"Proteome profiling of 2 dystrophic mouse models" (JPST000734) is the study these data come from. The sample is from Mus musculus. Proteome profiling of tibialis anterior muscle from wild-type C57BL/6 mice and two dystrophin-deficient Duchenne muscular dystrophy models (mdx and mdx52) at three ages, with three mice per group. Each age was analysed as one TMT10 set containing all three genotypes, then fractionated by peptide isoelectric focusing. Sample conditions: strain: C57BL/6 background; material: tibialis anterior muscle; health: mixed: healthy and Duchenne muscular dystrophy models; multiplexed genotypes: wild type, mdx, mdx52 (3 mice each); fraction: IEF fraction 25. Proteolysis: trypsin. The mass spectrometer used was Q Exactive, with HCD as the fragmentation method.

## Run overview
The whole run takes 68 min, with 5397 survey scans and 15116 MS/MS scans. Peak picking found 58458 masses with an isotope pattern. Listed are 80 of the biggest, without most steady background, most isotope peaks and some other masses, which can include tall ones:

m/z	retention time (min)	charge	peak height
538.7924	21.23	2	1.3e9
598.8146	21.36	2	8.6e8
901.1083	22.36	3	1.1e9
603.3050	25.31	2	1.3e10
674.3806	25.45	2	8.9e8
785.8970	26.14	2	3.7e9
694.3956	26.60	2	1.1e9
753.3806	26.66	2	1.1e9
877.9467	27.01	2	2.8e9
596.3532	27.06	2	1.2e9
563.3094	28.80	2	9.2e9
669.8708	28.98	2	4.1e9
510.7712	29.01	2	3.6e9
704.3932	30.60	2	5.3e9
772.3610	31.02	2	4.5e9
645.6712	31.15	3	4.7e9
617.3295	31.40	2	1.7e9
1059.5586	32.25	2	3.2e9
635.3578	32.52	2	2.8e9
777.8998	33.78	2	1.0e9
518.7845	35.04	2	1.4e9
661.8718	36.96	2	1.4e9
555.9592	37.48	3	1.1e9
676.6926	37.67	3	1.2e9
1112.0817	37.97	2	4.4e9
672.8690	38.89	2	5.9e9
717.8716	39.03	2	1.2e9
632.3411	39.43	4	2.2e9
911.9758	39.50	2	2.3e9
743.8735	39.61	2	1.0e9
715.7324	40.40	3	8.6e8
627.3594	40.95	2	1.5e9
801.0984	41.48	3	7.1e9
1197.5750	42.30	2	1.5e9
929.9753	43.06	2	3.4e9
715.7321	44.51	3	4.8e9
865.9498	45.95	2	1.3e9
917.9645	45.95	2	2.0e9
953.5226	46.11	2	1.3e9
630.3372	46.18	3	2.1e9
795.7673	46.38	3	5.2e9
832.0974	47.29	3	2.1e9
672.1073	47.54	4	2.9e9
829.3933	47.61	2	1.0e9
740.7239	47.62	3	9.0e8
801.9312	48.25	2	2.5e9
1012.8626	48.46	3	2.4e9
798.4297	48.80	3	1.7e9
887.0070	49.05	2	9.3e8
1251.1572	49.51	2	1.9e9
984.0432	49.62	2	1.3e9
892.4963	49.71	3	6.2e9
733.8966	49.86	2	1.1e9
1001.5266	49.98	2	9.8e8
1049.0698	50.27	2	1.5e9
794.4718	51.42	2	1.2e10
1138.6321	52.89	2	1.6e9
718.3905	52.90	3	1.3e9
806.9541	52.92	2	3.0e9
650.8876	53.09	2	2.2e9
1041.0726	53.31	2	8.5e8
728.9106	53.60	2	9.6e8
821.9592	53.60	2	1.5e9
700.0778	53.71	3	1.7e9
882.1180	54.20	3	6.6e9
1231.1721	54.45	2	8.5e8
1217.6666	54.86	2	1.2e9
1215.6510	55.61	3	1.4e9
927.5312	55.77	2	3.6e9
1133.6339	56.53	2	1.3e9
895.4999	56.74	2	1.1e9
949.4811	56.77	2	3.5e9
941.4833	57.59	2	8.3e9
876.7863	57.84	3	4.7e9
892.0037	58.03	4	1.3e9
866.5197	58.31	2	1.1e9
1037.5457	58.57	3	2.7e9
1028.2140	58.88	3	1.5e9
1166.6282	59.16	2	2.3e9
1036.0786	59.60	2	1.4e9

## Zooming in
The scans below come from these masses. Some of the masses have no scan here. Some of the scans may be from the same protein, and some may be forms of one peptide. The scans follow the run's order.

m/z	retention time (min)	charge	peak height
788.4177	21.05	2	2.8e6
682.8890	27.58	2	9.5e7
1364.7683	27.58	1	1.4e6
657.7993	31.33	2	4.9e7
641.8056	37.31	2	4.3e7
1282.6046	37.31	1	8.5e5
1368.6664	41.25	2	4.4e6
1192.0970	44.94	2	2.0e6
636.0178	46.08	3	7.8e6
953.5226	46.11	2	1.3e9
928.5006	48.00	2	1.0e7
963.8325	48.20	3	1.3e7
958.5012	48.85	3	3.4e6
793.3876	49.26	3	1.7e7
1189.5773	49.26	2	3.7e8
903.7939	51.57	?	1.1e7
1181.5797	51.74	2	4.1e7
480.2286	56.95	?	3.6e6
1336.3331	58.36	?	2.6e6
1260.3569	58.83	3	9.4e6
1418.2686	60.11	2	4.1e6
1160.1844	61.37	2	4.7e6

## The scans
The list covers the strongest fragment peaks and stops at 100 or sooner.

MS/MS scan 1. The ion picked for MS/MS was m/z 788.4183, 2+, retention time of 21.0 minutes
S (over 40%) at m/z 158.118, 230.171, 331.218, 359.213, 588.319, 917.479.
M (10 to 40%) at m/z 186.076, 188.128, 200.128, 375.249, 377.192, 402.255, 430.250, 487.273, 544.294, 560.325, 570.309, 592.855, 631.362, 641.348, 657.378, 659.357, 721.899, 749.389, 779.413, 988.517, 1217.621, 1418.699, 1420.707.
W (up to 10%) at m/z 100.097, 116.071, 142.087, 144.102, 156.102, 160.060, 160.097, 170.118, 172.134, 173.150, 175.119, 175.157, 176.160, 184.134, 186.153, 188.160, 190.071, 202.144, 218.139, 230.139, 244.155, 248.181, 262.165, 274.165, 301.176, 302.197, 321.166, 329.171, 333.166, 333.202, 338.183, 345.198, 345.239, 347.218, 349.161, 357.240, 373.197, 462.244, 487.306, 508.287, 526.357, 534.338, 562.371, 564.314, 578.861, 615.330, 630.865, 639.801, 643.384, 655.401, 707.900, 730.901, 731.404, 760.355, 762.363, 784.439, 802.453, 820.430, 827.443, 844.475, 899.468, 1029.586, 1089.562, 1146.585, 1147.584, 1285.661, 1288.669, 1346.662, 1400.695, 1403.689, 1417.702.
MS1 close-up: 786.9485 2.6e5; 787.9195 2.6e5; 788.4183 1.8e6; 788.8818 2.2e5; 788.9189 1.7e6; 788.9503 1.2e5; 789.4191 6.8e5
Peptide matches:
1. (tmt)-EAGTAPAK(tmt)EED (confidence 99%)
Peak annotations:
ion	m/z
y4	749.39
y5	820.43
y6	917.48
y7	988.52
y8	1089.56
y9	1146.59
y10	1217.62
b1	359.21
b2	430.25
b3	487.27
b4	588.32
b5	659.36
b7	827.44
b8++	592.86
b9++	657.38
b10++	721.90
y6-H2O	899.47
b4-H2O	570.31
b5-H2O	641.35
a1	331.22
a2	402.26
a4	560.33
a5	631.36
parent-H2O++	779.41
internal-PAK(tmt)	526.36
internal-PAK(tmt)E	655.40
internal-PAK(tmt)EE	784.44
cleaved tag	230.17
y9 M+1	1147.58

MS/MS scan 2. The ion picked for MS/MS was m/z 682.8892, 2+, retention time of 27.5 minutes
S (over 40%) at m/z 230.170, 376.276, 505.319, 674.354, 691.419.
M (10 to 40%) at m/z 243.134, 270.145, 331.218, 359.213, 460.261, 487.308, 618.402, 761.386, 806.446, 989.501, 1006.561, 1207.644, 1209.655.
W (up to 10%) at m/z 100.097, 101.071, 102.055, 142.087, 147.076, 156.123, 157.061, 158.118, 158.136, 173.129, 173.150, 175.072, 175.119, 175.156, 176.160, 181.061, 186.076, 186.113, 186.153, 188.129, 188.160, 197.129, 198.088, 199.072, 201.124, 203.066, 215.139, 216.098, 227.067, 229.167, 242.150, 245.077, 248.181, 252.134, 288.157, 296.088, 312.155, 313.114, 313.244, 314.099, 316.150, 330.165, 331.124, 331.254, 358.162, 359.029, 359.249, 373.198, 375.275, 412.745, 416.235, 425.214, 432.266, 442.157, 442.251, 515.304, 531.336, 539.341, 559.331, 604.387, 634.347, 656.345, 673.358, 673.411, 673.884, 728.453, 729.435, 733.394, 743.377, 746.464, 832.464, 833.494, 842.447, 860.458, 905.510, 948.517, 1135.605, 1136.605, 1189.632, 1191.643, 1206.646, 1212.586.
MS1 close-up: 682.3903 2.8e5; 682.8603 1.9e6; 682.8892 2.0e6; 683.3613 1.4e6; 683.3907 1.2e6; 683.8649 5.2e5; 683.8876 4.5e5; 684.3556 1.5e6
Peptide matches:
1. (tmt)-ETVDSVEK(tmt) (confidence 99%)
Peak annotations:
ion	m/z
y1	376.28
y2	505.32
y3	604.39
y4	691.42
y5	806.45
y6	905.51
y7	1006.56
b1	359.21
b2	460.26
b3	559.33
b4	674.35
b5	761.39
b6	860.46
b7	989.50
y1-NH3	359.25
y2-H2O	487.31
y4-H2O	673.41
b2-H2O	442.25
b4-H2O	656.35
b5-H2O	743.38
b6-H2O	842.45
a1	331.22
a2	432.27
a3	531.34
a5	733.39
a6	832.46
parent-H2O++	673.88
internal-TV-CO	173.13
internal-DS-CO	175.07
internal-TV	201.12
internal-DS	203.07
internal-TVD	316.15
E immonium	102.06
cleaved tag	230.17

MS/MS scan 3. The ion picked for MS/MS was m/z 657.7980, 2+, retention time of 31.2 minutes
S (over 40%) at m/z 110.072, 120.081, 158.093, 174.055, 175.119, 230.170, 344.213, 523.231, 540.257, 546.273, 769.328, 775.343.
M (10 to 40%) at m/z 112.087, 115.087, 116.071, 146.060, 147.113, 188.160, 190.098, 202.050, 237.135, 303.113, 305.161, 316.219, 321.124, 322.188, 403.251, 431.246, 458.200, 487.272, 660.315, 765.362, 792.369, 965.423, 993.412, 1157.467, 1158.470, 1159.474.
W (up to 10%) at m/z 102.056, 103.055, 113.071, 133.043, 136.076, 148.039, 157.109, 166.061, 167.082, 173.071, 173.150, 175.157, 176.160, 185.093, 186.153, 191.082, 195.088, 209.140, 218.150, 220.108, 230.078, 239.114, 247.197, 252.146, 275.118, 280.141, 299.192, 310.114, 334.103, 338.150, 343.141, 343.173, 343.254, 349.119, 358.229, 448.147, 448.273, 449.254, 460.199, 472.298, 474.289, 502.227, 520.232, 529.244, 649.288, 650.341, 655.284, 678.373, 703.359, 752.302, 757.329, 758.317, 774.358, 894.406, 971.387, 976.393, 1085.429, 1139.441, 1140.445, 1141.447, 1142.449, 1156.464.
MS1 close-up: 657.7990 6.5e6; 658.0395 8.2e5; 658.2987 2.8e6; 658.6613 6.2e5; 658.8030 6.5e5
Peptide matches:
1. (tmt)-NSDNDW(diox)FR (confidence 90%)
Peak annotations:
ion	m/z
y1	175.12
y2	322.19
y3	540.26
y4	655.28
y5	769.33
y7	971.39
b1	344.21
b2	431.25
b3	546.27
b4	660.32
b5	775.34
b6	993.41
y1-H2O	157.11
y1-NH3	158.09
y2-NH3	305.16
y3-NH3	523.23
y5-NH3	752.30
b3-NH3	529.24
b5-H2O	757.33
b5-NH3	758.32
b6-NH3	976.39
a1	316.22
a2	403.25
a6	965.42
parent-NH3++	649.29
internal-DN	230.08
internal-DW(diox)	334.10
internal-NDW(diox)	448.15
R-NH3 immonium	112.09
F immonium	120.08
cleaved tag	230.17

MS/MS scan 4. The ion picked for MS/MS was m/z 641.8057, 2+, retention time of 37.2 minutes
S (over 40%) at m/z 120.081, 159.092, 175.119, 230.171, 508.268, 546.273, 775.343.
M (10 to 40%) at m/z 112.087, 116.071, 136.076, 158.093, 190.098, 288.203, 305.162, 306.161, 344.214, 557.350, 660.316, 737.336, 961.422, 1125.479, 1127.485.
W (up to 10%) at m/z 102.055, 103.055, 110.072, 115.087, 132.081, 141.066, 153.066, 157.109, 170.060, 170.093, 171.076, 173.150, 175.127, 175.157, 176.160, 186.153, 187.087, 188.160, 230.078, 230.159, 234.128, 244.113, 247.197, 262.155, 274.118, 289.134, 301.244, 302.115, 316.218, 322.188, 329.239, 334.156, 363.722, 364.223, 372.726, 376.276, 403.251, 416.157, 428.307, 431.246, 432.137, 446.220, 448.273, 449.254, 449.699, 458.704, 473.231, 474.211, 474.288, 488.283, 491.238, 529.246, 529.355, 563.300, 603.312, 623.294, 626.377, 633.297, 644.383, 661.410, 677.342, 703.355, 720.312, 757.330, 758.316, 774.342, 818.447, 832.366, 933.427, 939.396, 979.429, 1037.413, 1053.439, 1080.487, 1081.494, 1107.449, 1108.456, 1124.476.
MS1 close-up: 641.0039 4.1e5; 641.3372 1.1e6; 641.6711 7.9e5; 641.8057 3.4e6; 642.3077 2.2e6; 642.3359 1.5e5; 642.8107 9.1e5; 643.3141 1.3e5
Relative to scan 3, this peptide measures about 31.98 Da lighter. The peaks in common include scan 3's b1, b2, b3, b4, b5, y1 and y2. Shifted by that mass: that scan's b6 to 961.42, y3 to 508.27, y4 to 623.29, y5 to 737.34, y7 to 939.40.
Peptide matches:
1. (tmt)-NSDNDWFR (confidence 99%)
Peak annotations:
ion	m/z
y1	175.12
y2	322.19
y3	508.27
y4	623.29
y5	737.34
y7	939.40
b1	344.21
b2	431.25
b3	546.27
b4	660.32
b5	775.34
b6	961.42
y1-H2O	157.11
y1-NH3	158.09
y2-NH3	305.16
y3-NH3	491.24
y5-NH3	720.31
b3-NH3	529.25
b5-H2O	757.33
b5-NH3	758.32
a1	316.22
a2	403.25
a6	933.43
parent-NH3++	633.30
internal-DN	230.08
internal-DW-CO	274.12
internal-DW	302.12
internal-WF-CO	306.16
internal-WF	334.16
internal-NDW	416.16
internal-SDND	432.14
R-NH3 immonium	112.09
F immonium	120.08
W immonium	159.09
cleaved tag	230.17

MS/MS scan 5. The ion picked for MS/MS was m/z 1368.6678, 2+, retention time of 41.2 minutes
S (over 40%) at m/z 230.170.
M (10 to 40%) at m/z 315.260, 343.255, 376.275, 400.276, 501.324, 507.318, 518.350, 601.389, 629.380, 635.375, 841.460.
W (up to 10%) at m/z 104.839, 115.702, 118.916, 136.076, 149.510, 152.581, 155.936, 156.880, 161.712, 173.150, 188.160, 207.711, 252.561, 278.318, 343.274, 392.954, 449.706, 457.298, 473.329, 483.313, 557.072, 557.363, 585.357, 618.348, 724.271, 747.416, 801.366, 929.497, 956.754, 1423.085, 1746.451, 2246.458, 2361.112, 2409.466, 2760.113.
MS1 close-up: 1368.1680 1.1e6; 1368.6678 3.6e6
Peptide matches:
1. (tmt)-LGTQPDSASSTYQENYEQMK(tmt) selected as M+1 (confidence 90%)
Peak annotations:
ion	m/z
y1	376.28
y2	507.32
y3	635.38
b1	343.26
b2	400.28
b3	501.32
b4	629.38
b6	841.46
y3-NH3	618.35
b3-H2O	483.31
a1	315.26
a3	473.33
a4	601.39
Y immonium	136.08
cleaved tag	230.17

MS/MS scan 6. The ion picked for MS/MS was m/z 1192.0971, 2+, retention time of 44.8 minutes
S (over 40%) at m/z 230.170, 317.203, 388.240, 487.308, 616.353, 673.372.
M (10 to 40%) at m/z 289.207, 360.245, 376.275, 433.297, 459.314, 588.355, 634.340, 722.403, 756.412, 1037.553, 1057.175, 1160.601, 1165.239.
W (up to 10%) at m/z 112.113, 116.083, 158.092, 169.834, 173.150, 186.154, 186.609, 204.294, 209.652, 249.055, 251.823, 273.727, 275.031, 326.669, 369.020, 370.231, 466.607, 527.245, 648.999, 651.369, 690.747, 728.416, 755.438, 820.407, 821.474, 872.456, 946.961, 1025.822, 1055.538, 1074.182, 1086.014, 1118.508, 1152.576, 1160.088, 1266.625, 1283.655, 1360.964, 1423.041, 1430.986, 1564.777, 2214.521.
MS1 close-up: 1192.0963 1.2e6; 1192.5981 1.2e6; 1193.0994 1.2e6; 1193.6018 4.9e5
Peptide matches:
1. (tmt)-SAVEGM(ox)PSNLDSEVAW(diox)GK(tmt) (confidence 90%)
Peak annotations:
ion	m/z
y1	376.28
y2	433.30
y3	651.37
y4	722.40
y5	821.47
y7	1037.55
y8	1152.58
b1	317.20
b2	388.24
b3	487.31
b4	616.35
b5	673.37
b6	820.41
y3-NH3	634.34
b2-H2O	370.23
b6-CH4SO	756.41
a1	289.21
a2	360.25
a3	459.31
a4	588.36
internal-PSNLD	527.25
cleaved tag	230.17

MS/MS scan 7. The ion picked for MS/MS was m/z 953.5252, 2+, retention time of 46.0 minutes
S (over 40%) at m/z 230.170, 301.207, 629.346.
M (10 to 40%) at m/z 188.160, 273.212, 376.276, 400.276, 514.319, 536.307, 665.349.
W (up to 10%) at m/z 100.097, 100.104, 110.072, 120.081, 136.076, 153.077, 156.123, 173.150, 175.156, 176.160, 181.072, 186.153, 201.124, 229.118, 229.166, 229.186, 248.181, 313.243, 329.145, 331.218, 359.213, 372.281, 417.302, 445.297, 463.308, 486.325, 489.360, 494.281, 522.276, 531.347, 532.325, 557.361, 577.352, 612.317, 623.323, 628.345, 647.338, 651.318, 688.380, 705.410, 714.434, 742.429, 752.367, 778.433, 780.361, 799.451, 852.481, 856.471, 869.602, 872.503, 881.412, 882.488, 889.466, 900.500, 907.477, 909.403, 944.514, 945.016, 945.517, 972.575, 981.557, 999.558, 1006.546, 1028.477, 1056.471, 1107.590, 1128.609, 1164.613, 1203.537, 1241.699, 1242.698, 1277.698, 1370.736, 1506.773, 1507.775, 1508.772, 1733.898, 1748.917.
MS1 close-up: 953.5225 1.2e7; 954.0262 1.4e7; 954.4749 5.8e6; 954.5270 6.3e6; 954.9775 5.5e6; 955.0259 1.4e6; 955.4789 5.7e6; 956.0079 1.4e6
Peptide matches:
1. (tmt)-AVNDLGTVEIEC(cam)K(tmt) (confidence 99%)
Peak annotations:
ion	m/z
y1	376.28
y2	536.31
y3	665.35
y4	778.43
y5	907.48
y6	1006.55
y7	1107.59
y8	1164.61
y9	1277.70
y11	1506.77
b1	301.21
b2	400.28
b3	514.32
b4	629.35
b5	742.43
b6	799.45
b7	900.50
b9	1128.61
b10	1241.70
b11	1370.74
y3-H2O	647.34
y5-H2O	889.47
b4-NH3	612.32
b7-H2O	882.49
b8-H2O	981.56
a1	273.21
a2	372.28
a3	486.33
a5	714.43
a7	872.50
parent-H2O++	944.51
parent-NH3++	945.02
internal-TV	201.12
internal-DL	229.12
internal-VND	329.15
cleaved tag	230.17
parent-NH3++ M+1	945.52
b10 M+1	1242.70
y11 M+1	1507.78
y11 M+2	1508.77
Looks chimeric with: (tmt)-EYEEEFFQNSK(tmt)/2 at m/z 954.47, with y2 463.31, b2 522.28, y3 577.35, b3 651.32, y4 705.41, b4 780.36, y5 852.48, b5 909.40, b6 1056.47, b7 1203.54

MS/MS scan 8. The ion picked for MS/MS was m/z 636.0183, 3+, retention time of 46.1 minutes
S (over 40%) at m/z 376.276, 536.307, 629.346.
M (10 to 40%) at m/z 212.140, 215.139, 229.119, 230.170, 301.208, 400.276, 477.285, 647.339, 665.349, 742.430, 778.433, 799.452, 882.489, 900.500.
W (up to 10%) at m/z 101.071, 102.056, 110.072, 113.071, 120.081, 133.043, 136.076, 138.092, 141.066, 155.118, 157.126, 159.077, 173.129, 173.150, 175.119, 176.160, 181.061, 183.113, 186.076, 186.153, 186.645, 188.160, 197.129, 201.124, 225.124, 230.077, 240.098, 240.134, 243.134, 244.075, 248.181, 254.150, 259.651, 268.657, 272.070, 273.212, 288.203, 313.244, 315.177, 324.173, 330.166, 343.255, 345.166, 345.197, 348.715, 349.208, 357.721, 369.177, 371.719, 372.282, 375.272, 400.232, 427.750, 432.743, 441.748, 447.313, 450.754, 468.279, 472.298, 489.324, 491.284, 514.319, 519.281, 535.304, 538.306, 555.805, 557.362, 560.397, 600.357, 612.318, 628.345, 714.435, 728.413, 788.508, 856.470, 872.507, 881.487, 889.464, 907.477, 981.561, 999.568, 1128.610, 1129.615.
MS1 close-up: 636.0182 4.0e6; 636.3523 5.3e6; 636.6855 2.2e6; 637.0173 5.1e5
The same neutral mass as scan 7, at another charge and at about the same time. The peaks in common include scan 7's b6, b7, b9, y1, y2, y3, y4 and y5.
Peptide matches:
1. (tmt)-AVNDLGTVEIEC(cam)K(tmt) (confidence 99%)
Peak annotations:
ion	m/z
y1	376.28
y2	536.31
y2++	268.66
y3	665.35
y4	778.43
y5	907.48
b1	301.21
b2	400.28
b3	514.32
b4	629.35
b5	742.43
b6	799.45
b7	900.50
b8	999.57
b9	1128.61
y2-NH3	519.28
y3-H2O	647.34
y3-H2O++	324.17
y5-H2O	889.46
b4-NH3	612.32
b7-H2O	882.49
b8-H2O	981.56
a1	273.21
a2	372.28
a5	714.44
a7	872.51
internal-GT-H2O	141.07
internal-GT	159.08
internal-TV-CO	173.13
internal-TV-H2O	183.11
internal-TV	201.12
internal-EI-CO	215.14
internal-EI-H2O	225.12
internal-DL	229.12
internal-ND	230.08
internal-EI	243.13
internal-TVE	330.17
E immonium	102.06
C(cam) immonium	133.04
cleaved tag	230.17
b9 M+1	1129.62

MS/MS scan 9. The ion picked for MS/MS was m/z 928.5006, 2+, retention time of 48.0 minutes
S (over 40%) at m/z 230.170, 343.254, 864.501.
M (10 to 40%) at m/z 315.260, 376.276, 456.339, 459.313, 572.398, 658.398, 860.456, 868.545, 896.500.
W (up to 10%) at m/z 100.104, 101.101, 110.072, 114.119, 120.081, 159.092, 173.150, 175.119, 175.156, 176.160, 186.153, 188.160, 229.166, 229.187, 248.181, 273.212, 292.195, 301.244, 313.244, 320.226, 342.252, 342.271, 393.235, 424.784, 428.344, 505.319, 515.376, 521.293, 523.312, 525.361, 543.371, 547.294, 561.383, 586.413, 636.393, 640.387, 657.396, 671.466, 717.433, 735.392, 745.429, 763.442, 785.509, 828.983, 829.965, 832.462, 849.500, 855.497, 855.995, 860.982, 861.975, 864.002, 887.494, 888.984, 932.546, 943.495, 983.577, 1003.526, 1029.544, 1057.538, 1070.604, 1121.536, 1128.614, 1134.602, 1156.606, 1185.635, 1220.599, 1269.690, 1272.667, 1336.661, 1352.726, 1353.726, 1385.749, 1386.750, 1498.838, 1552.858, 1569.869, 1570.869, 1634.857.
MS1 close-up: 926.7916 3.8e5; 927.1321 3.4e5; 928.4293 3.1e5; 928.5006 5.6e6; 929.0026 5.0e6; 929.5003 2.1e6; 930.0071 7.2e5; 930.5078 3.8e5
Peptide matches:
1. (tmt)-LLSDSDM(ox)NVLM(ox)K(tmt) (confidence 99%)
Peak annotations:
ion	m/z
y1	376.28
y2	523.31
y3	636.39
y5	849.50
b1	343.25
b2	456.34
b3	543.37
b4	658.40
b5	745.43
b6	860.46
b8	1121.54
b9	1220.60
y2-CH4SO	459.31
y3-CH4SO	572.40
y4-CH4SO	671.47
y5-CH4SO	785.51
y6-CH4SO	932.55
y8-CH4SO	1134.60
y10-CH4SO	1336.66
b3-H2O	525.36
b4-H2O	640.39
b7-CH4SO	943.50
b8-CH4SO	1057.54
b9-CH4SO	1156.61
b10-CH4SO	1269.69
a1	315.26
a2	428.34
a3	515.38
a5	717.43
a6	832.46
parent-CH4SO++	896.50
cleaved tag	230.17

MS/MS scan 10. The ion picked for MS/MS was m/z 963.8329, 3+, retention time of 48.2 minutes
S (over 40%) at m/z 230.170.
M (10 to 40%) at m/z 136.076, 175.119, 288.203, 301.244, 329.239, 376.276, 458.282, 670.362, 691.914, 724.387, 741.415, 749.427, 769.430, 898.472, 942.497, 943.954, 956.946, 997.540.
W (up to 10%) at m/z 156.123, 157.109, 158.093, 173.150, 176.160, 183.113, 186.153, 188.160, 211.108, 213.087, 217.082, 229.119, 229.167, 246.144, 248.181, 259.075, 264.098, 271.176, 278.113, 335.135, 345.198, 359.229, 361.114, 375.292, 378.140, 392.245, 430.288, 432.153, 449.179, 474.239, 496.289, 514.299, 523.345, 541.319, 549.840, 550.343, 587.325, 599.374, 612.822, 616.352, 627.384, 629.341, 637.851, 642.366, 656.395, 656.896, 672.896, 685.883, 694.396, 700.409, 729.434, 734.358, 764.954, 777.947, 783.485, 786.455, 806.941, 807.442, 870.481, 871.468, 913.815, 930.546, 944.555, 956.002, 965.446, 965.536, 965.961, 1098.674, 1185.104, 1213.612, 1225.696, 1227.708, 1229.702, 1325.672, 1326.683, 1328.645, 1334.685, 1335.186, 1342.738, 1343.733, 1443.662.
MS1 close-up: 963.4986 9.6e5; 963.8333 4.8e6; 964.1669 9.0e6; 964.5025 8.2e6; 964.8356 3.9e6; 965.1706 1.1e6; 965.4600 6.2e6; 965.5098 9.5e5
Peptide matches:
1. (tmt)-VEM(ox)EVEVSEDDANVK(tmt)W(diox)FK(tmt) (confidence 90%)
Peak annotations:
ion	m/z
y1	376.28
y2	523.35
y3	741.42
y4	1098.67
y4++	549.84
y5++	599.37
y6++	656.40
y7++	691.91
y8++	749.43
y9++	806.94
y10++	871.47
b1	329.24
b2	458.28
b4	734.36
y3-NH3	724.39
y12-NH3++	956.00
b3-CH4SO	541.32
b4-CH4SO	670.36
b5-CH4SO	769.43
b6-CH4SO	898.47
b7-CH4SO	997.54
b9-CH4SO	1213.61
b10-CH4SO	1328.65
b11-CH4SO	1443.66
a1	301.24
a2	430.29
parent-CH4SO+++	942.50
cleaved tag	230.17
y6++ M+1	656.90
y9++ M+1	807.44

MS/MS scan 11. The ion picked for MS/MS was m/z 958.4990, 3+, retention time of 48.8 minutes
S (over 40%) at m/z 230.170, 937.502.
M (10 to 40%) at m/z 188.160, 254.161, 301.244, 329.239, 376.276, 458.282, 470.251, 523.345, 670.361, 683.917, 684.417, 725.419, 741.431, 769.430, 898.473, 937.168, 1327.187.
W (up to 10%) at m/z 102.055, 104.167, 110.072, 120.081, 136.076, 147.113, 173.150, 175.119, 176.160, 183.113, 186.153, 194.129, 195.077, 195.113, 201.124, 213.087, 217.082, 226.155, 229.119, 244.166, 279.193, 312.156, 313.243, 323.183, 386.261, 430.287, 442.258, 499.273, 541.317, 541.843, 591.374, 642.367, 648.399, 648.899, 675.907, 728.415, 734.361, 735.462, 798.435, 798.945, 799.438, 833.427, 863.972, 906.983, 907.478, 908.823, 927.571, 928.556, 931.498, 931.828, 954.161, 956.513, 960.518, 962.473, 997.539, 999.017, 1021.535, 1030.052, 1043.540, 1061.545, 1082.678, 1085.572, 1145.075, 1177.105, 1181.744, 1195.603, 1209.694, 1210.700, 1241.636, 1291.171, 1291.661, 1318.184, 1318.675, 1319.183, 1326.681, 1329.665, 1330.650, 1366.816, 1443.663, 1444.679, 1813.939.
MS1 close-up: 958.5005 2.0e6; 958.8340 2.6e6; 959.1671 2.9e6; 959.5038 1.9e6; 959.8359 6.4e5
Compared with scan 10, this peptide measures about 16.00 Da lighter. Recurring here: scan 10's b1, b2, b4, y1 and y2. Moved by the same mass, divided by the ion's charge: that scan's y3 to 725.42, y4 to 1082.68, y4++ to 541.84, y5++ to 591.37, y6++ to 648.40.
Peptide matches:
1. (tmt)-VEM(ox)EVEVSEDDANVK(tmt)W(ox)FK(tmt) (confidence 90%)
Peak annotations:
ion	m/z
y1	376.28
y2	523.35
y3	725.42
y4	1082.68
y4++	541.84
y5	1181.74
y5++	591.37
y6++	648.40
y7	1366.82
y7++	683.92
y8++	741.43
y9++	798.95
y11++	906.98
y12++	956.51
b1	329.24
b2	458.28
b4	734.36
b5	833.43
b6	962.47
b7	1061.55
y11-NH3++	898.47
b3-CH4SO	541.32
b4-CH4SO	670.36
b5-CH4SO	769.43
b7-CH4SO	997.54
b11-CH4SO	1443.66
a1	301.24
a2	430.29
parent-CH4SO+++	937.17
E immonium	102.06
F immonium	120.08
cleaved tag	230.17
y7++ M+1	684.42
y11++ M+1	907.48
parent-CH4SO+++ M+1	937.50

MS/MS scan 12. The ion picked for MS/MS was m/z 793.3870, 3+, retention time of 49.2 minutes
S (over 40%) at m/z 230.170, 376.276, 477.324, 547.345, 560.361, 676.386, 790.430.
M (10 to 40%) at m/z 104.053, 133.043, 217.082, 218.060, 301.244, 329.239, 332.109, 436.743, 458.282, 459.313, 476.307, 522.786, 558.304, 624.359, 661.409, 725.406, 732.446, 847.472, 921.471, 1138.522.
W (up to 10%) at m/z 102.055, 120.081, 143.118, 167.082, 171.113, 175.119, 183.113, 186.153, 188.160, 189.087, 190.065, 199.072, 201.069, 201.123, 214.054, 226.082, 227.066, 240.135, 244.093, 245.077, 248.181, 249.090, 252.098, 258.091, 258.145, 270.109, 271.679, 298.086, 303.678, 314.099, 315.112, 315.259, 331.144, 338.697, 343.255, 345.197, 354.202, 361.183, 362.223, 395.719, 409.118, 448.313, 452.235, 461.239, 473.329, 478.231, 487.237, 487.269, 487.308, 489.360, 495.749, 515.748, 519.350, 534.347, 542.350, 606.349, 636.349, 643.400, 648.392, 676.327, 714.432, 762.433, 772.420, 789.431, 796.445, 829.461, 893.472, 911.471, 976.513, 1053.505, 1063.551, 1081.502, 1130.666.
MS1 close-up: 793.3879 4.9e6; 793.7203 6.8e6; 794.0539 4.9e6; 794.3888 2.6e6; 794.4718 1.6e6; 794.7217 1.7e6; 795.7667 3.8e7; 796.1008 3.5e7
Peptide matches:
1. (tmt)-VFAENMC(cam)GLSEDATM(ox)TK(tmt) (confidence 99%)
Peak annotations:
ion	m/z
y1	376.28
y2	477.32
y3	624.36
y4	725.41
y5	796.45
y6	911.47
b1	329.24
b2	476.31
b3	547.35
b4	676.39
b5	790.43
b6	921.47
b7	1081.50
b8	1138.52
y2-H2O	459.31
y3-CH4SO	560.36
y3-H2O	606.35
y3-H2O++	303.68
y4-CH4SO	661.41
y4-H2O++	354.20
y5-CH4SO	732.45
y6-CH4SO	847.47
y7-CH4SO	976.51
y8-CH4SO	1063.55
b5-H2O	772.42
a1	301.24
a2	448.31
a3	519.35
a4	648.39
a5	762.43
a6	893.47
a7	1053.51
internal-GL-CO	143.12
internal-GL	171.11
internal-LS-H2O	183.11
internal-SE-CO	189.09
internal-C(cam)G-CO	190.07
internal-SE-H2O	199.07
internal-LS	201.12
internal-SE	217.08
internal-C(cam)G	218.06
internal-EN-H2O	226.08
internal-ED-H2O	227.07
internal-GLS-H2O	240.14
internal-EN	244.09
internal-ED	245.08
internal-TM(ox)	249.09
internal-GLS	258.15
internal-SED-H2O	314.10
internal-C(cam)GL	331.14
internal-SED	332.11
E immonium	102.06
M immonium	104.05
F immonium	120.08
C(cam) immonium	133.04
cleaved tag	230.17

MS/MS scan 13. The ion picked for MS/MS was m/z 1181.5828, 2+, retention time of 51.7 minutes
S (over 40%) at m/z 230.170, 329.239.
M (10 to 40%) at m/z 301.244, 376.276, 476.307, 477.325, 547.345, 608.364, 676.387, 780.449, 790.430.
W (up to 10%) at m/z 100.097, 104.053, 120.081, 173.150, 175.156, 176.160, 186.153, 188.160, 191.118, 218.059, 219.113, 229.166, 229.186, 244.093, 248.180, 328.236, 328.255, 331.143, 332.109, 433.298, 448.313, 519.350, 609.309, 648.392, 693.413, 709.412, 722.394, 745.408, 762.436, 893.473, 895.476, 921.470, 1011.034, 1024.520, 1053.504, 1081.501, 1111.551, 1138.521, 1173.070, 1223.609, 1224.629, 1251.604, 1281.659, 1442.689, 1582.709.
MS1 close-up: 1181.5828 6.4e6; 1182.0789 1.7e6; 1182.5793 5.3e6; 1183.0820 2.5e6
Against scan 12, the neutral mass is about 15.99 Da lighter. Shared peaks include that scan's b3, b4, b5, b6, b7, b8, y1 and y2. Shifted by that mass: that scan's y3 to 608.36, y4 to 709.41, y5 to 780.45, y6 to 895.48.
Peptide matches:
1. (tmt)-VFAENMC(cam)GLSEDATMTK(tmt) (confidence 99%)
Peak annotations:
ion	m/z
y1	376.28
y2	477.33
y3	608.36
y4	709.41
y5	780.45
y6	895.48
y7	1024.52
y8	1111.55
y9	1224.63
y10	1281.66
b1	329.24
b2	476.31
b3	547.35
b4	676.39
b5	790.43
b6	921.47
b7	1081.50
b8	1138.52
b9	1251.60
b12	1582.71
y5-H2O	762.44
a1	301.24
a2	448.31
a3	519.35
a4	648.39
a6	893.47
a7	1053.50
a9	1223.61
parent-NH3++	1173.07
internal-FA-CO	191.12
internal-C(cam)G	218.06
internal-FA	219.11
internal-EN	244.09
internal-C(cam)GL	331.14
internal-SED	332.11
M immonium	104.05
F immonium	120.08
cleaved tag	230.17

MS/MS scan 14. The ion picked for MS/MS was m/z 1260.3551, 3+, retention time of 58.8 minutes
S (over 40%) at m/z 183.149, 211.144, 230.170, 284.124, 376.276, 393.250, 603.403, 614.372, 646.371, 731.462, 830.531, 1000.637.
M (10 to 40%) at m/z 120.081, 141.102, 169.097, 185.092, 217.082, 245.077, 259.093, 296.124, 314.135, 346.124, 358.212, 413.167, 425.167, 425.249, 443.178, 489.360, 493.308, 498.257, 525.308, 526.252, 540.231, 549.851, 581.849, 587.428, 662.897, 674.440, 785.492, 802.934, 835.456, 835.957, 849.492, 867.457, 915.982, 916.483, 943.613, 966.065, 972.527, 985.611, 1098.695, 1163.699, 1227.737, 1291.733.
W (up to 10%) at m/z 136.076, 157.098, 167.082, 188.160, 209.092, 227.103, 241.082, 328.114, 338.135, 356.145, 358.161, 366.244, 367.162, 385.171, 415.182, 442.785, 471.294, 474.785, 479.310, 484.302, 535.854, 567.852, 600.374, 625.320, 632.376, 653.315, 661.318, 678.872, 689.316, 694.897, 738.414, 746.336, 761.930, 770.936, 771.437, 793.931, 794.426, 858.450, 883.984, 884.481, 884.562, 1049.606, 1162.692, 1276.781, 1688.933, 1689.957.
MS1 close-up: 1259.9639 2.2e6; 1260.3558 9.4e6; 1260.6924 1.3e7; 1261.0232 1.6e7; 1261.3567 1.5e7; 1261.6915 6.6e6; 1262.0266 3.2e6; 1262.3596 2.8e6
Peptide matches:
1. (tmt)-K(tmt)M(ox)DVTIEPSEEPLFPADELYGIVGANLK(tmt) (confidence 99%)
Peak annotations:
ion	m/z
y1	376.28
y2	489.36
y3	603.40
y4	674.44
y5	731.46
y6	830.53
y7	943.61
y8	1000.64
y9	1163.70
y10	1276.78
y14	1688.93
b1	587.43
b3	849.49
b3++	425.25
b4++	474.79
b5	1049.61
b5++	525.31
b6	1162.69
b6++	581.85
b7	1291.73
b7++	646.37
b8++	694.90
b9++	738.41
b10++	802.93
b11++	867.46
b12++	915.98
b13++	972.53
b3-CH4SO	785.49
b4-CH4SO	884.56
b5-CH4SO	985.61
b6-CH4SO	1098.70
b7-CH4SO	1227.74
b10-H2O++	793.93
b10-NH3++	794.43
b11-H2O++	858.45
internal-PA-CO	141.10
internal-VG	157.10
internal-PS-H2O	167.08
internal-PA	169.10
internal-PL-CO	183.15
internal-PS	185.09
internal-EP-H2O	209.09
internal-PL	211.14
internal-SE	217.08
internal-EP	227.10
internal-EE-H2O	241.08
internal-DE	245.08
internal-EE	259.09
internal-PAD	284.12
internal-EPS-H2O	296.12
internal-EPS	314.14
internal-SEE-H2O	328.11
internal-EEP-H2O	338.14
internal-SEE	346.12
internal-EEP	356.15
internal-DEL	358.16
internal-PLF	358.21
internal-PADE	413.17
internal-EPSE	443.18
internal-PADEL	526.25
internal-PSEEP	540.23
internal-PSEEPL	653.32
internal-PADELY	689.32
F immonium	120.08
Y immonium	136.08
cleaved tag	230.17
b12++ M+1	916.48

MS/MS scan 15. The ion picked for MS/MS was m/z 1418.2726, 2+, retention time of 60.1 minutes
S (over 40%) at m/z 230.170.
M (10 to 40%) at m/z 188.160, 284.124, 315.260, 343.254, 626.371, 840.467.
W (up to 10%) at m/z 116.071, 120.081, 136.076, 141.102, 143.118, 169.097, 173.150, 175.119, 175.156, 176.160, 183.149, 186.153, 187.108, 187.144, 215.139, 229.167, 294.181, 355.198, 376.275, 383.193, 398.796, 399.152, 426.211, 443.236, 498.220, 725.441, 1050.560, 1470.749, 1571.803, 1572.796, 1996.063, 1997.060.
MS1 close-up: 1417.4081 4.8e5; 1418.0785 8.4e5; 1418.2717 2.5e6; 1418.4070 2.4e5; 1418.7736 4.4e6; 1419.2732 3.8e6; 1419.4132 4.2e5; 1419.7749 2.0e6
Peptide matches:
1. (tmt)-IPADVDPLTITSSLSSD(-h2o)GVLTVNGPR (confidence 15%)
2. (tmt)-IPADVDPLTITSSLSS(-h2o)DGVLTVNGPR (confidence 5%)
3. (tmt)-IPADVDPLTITSSLS(-h2o)SDGVLTVNGPR (confidence 5%)
4. (tmt)-IPADVDPLTITS(-h2o)SLSSDGVLTVNGPR (confidence 5%)
Peak annotations under the best match:
ion	m/z
y1	175.12
y4	443.24
y15	1470.75
y16	1571.80
y20	1996.06
b1	343.25
b4	626.37
b5	725.44
b6	840.47
y4-NH3	426.21
a1	315.26
internal-PAD	284.12
internal-PADV	383.19
internal-PADVD	498.22
cleaved tag	230.17
y16 M+1	1572.80
y20 M+1	1997.06

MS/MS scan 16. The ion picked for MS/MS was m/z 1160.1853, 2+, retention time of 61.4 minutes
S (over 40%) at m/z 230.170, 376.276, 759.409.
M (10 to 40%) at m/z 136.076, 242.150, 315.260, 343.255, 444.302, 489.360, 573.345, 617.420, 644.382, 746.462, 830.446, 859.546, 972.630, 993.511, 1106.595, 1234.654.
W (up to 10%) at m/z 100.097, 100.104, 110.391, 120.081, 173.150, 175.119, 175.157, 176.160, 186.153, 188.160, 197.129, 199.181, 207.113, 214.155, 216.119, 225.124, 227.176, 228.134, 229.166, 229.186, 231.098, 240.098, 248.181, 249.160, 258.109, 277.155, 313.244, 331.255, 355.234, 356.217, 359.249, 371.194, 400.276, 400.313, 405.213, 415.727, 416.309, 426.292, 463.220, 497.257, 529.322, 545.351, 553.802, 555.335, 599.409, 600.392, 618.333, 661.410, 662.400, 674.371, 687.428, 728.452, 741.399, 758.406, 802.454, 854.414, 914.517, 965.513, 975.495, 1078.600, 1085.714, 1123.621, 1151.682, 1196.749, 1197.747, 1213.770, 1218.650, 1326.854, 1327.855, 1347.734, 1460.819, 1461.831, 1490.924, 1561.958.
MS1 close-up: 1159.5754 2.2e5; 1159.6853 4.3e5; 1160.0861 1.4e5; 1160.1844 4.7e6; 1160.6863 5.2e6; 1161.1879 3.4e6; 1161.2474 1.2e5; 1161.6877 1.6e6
Peptide matches:
1. (tmt)-LTEADAYLQILIEQLK(tmt) (confidence 99%)
Peak annotations:
ion	m/z
y1	376.28
y2	489.36
y3	617.42
y4	746.46
y5	859.55
y6	972.63
y7	1085.71
y8	1213.77
y9	1326.85
b1	343.26
b2	444.30
b3	573.35
b4	644.38
b5	759.41
b6	830.45
b7	993.51
b8	1106.60
b9	1234.65
b10	1347.73
b11	1460.82
y1-NH3	359.25
y3-H2O	599.41
y3-NH3	600.39
y4-H2O	728.45
y8-NH3	1196.75
b2-H2O	426.29
b3-H2O	555.34
b5-H2O	741.40
b7-H2O	975.50
a1	315.26
a2	416.31
a3	545.35
a6	802.45
a7	965.51
a8	1078.60
internal-IL-CO	199.18
internal-LQ-CO	214.16
internal-IL	227.18
internal-TE	231.10
internal-EQ-H2O	240.10
internal-LQ	242.15
internal-YL-CO	249.16
internal-EQ	258.11
internal-YL	277.16
internal-LQI	355.23
internal-LIE	356.22
internal-IEQ	371.19
internal-YLQ	405.21
internal-DAYL	463.22
Y immonium	136.08
cleaved tag	230.17
y8-NH3 M+1	1197.75
y9 M+1	1327.86

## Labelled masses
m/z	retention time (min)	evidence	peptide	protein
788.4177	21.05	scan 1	(tmt)-EAGTAPAK(tmt)EED	a variant or close relative of Mybpc1
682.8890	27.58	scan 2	(tmt)-ETVDSVEK(tmt)	Lamb1
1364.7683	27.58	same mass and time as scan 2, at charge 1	(tmt)-ETVDSVEK(tmt)	Lamb1
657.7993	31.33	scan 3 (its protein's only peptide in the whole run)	(tmt)-NSDNDW(diox)FR	Ufc1 (rests on one peptide)
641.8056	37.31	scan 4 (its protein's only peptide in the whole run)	(tmt)-NSDNDWFR	Ufc1 (rests on one peptide)
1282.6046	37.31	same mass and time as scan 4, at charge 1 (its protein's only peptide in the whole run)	(tmt)-NSDNDWFR	Ufc1 (rests on one peptide)
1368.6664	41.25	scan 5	(tmt)-LGTQPDSASSTYQENYEQMK(tmt) selected as M+1	Mccc2
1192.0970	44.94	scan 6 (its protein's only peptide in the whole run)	(tmt)-SAVEGM(ox)PSNLDSEVAW(diox)GK(tmt)	Dmd (rests on one peptide)
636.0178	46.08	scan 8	(tmt)-AVNDLGTVEIEC(cam)K(tmt)	Mybpc1
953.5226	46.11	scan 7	(tmt)-AVNDLGTVEIEC(cam)K(tmt)	Mybpc1
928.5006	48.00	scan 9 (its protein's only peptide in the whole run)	(tmt)-LLSDSDM(ox)NVLM(ox)K(tmt)	Armc8 (rests on one peptide)
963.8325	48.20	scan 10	(tmt)-VEM(ox)EVEVSEDDANVK(tmt)W(diox)FK(tmt)	Mybpc1
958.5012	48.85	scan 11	(tmt)-VEM(ox)EVEVSEDDANVK(tmt)W(ox)FK(tmt)	Mybpc1
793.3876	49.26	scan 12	(tmt)-VFAENMC(cam)GLSEDATM(ox)TK(tmt)	Mybpc1
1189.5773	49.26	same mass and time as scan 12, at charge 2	(tmt)-VFAENMC(cam)GLSEDATM(ox)TK(tmt)	Mybpc1
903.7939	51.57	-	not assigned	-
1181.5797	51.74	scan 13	(tmt)-VFAENMC(cam)GLSEDATMTK(tmt)	Mybpc1
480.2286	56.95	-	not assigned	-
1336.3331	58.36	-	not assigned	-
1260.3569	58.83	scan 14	(tmt)-K(tmt)M(ox)DVTIEPSEEPLFPADELYGIVGANLK(tmt)	Mccc2
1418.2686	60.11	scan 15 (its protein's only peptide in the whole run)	(tmt)-IPADVDPLTITSSLSSD(-h2o)GVLTVNGPR (only a guess)	Cryab, if the peptide is right (rests on one peptide)
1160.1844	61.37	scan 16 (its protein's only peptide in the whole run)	(tmt)-LTEADAYLQILIEQLK(tmt)	Osbpl9 (rests on one peptide)

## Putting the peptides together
- Scans 1, 7, 8, 10, 11, 12 and 13: 4 peptides of Myosin-binding protein C, slow-type (Mybpc1, Q6P6L5) or of its close relatives.
- Scans 5 and 14: 2 peptides of Methylcrotonoyl-CoA carboxylase beta chain, mitochondrial (Mccc2, Q3ULD5). These scans cover residues 31-50 and 299-326 of its 563 residues.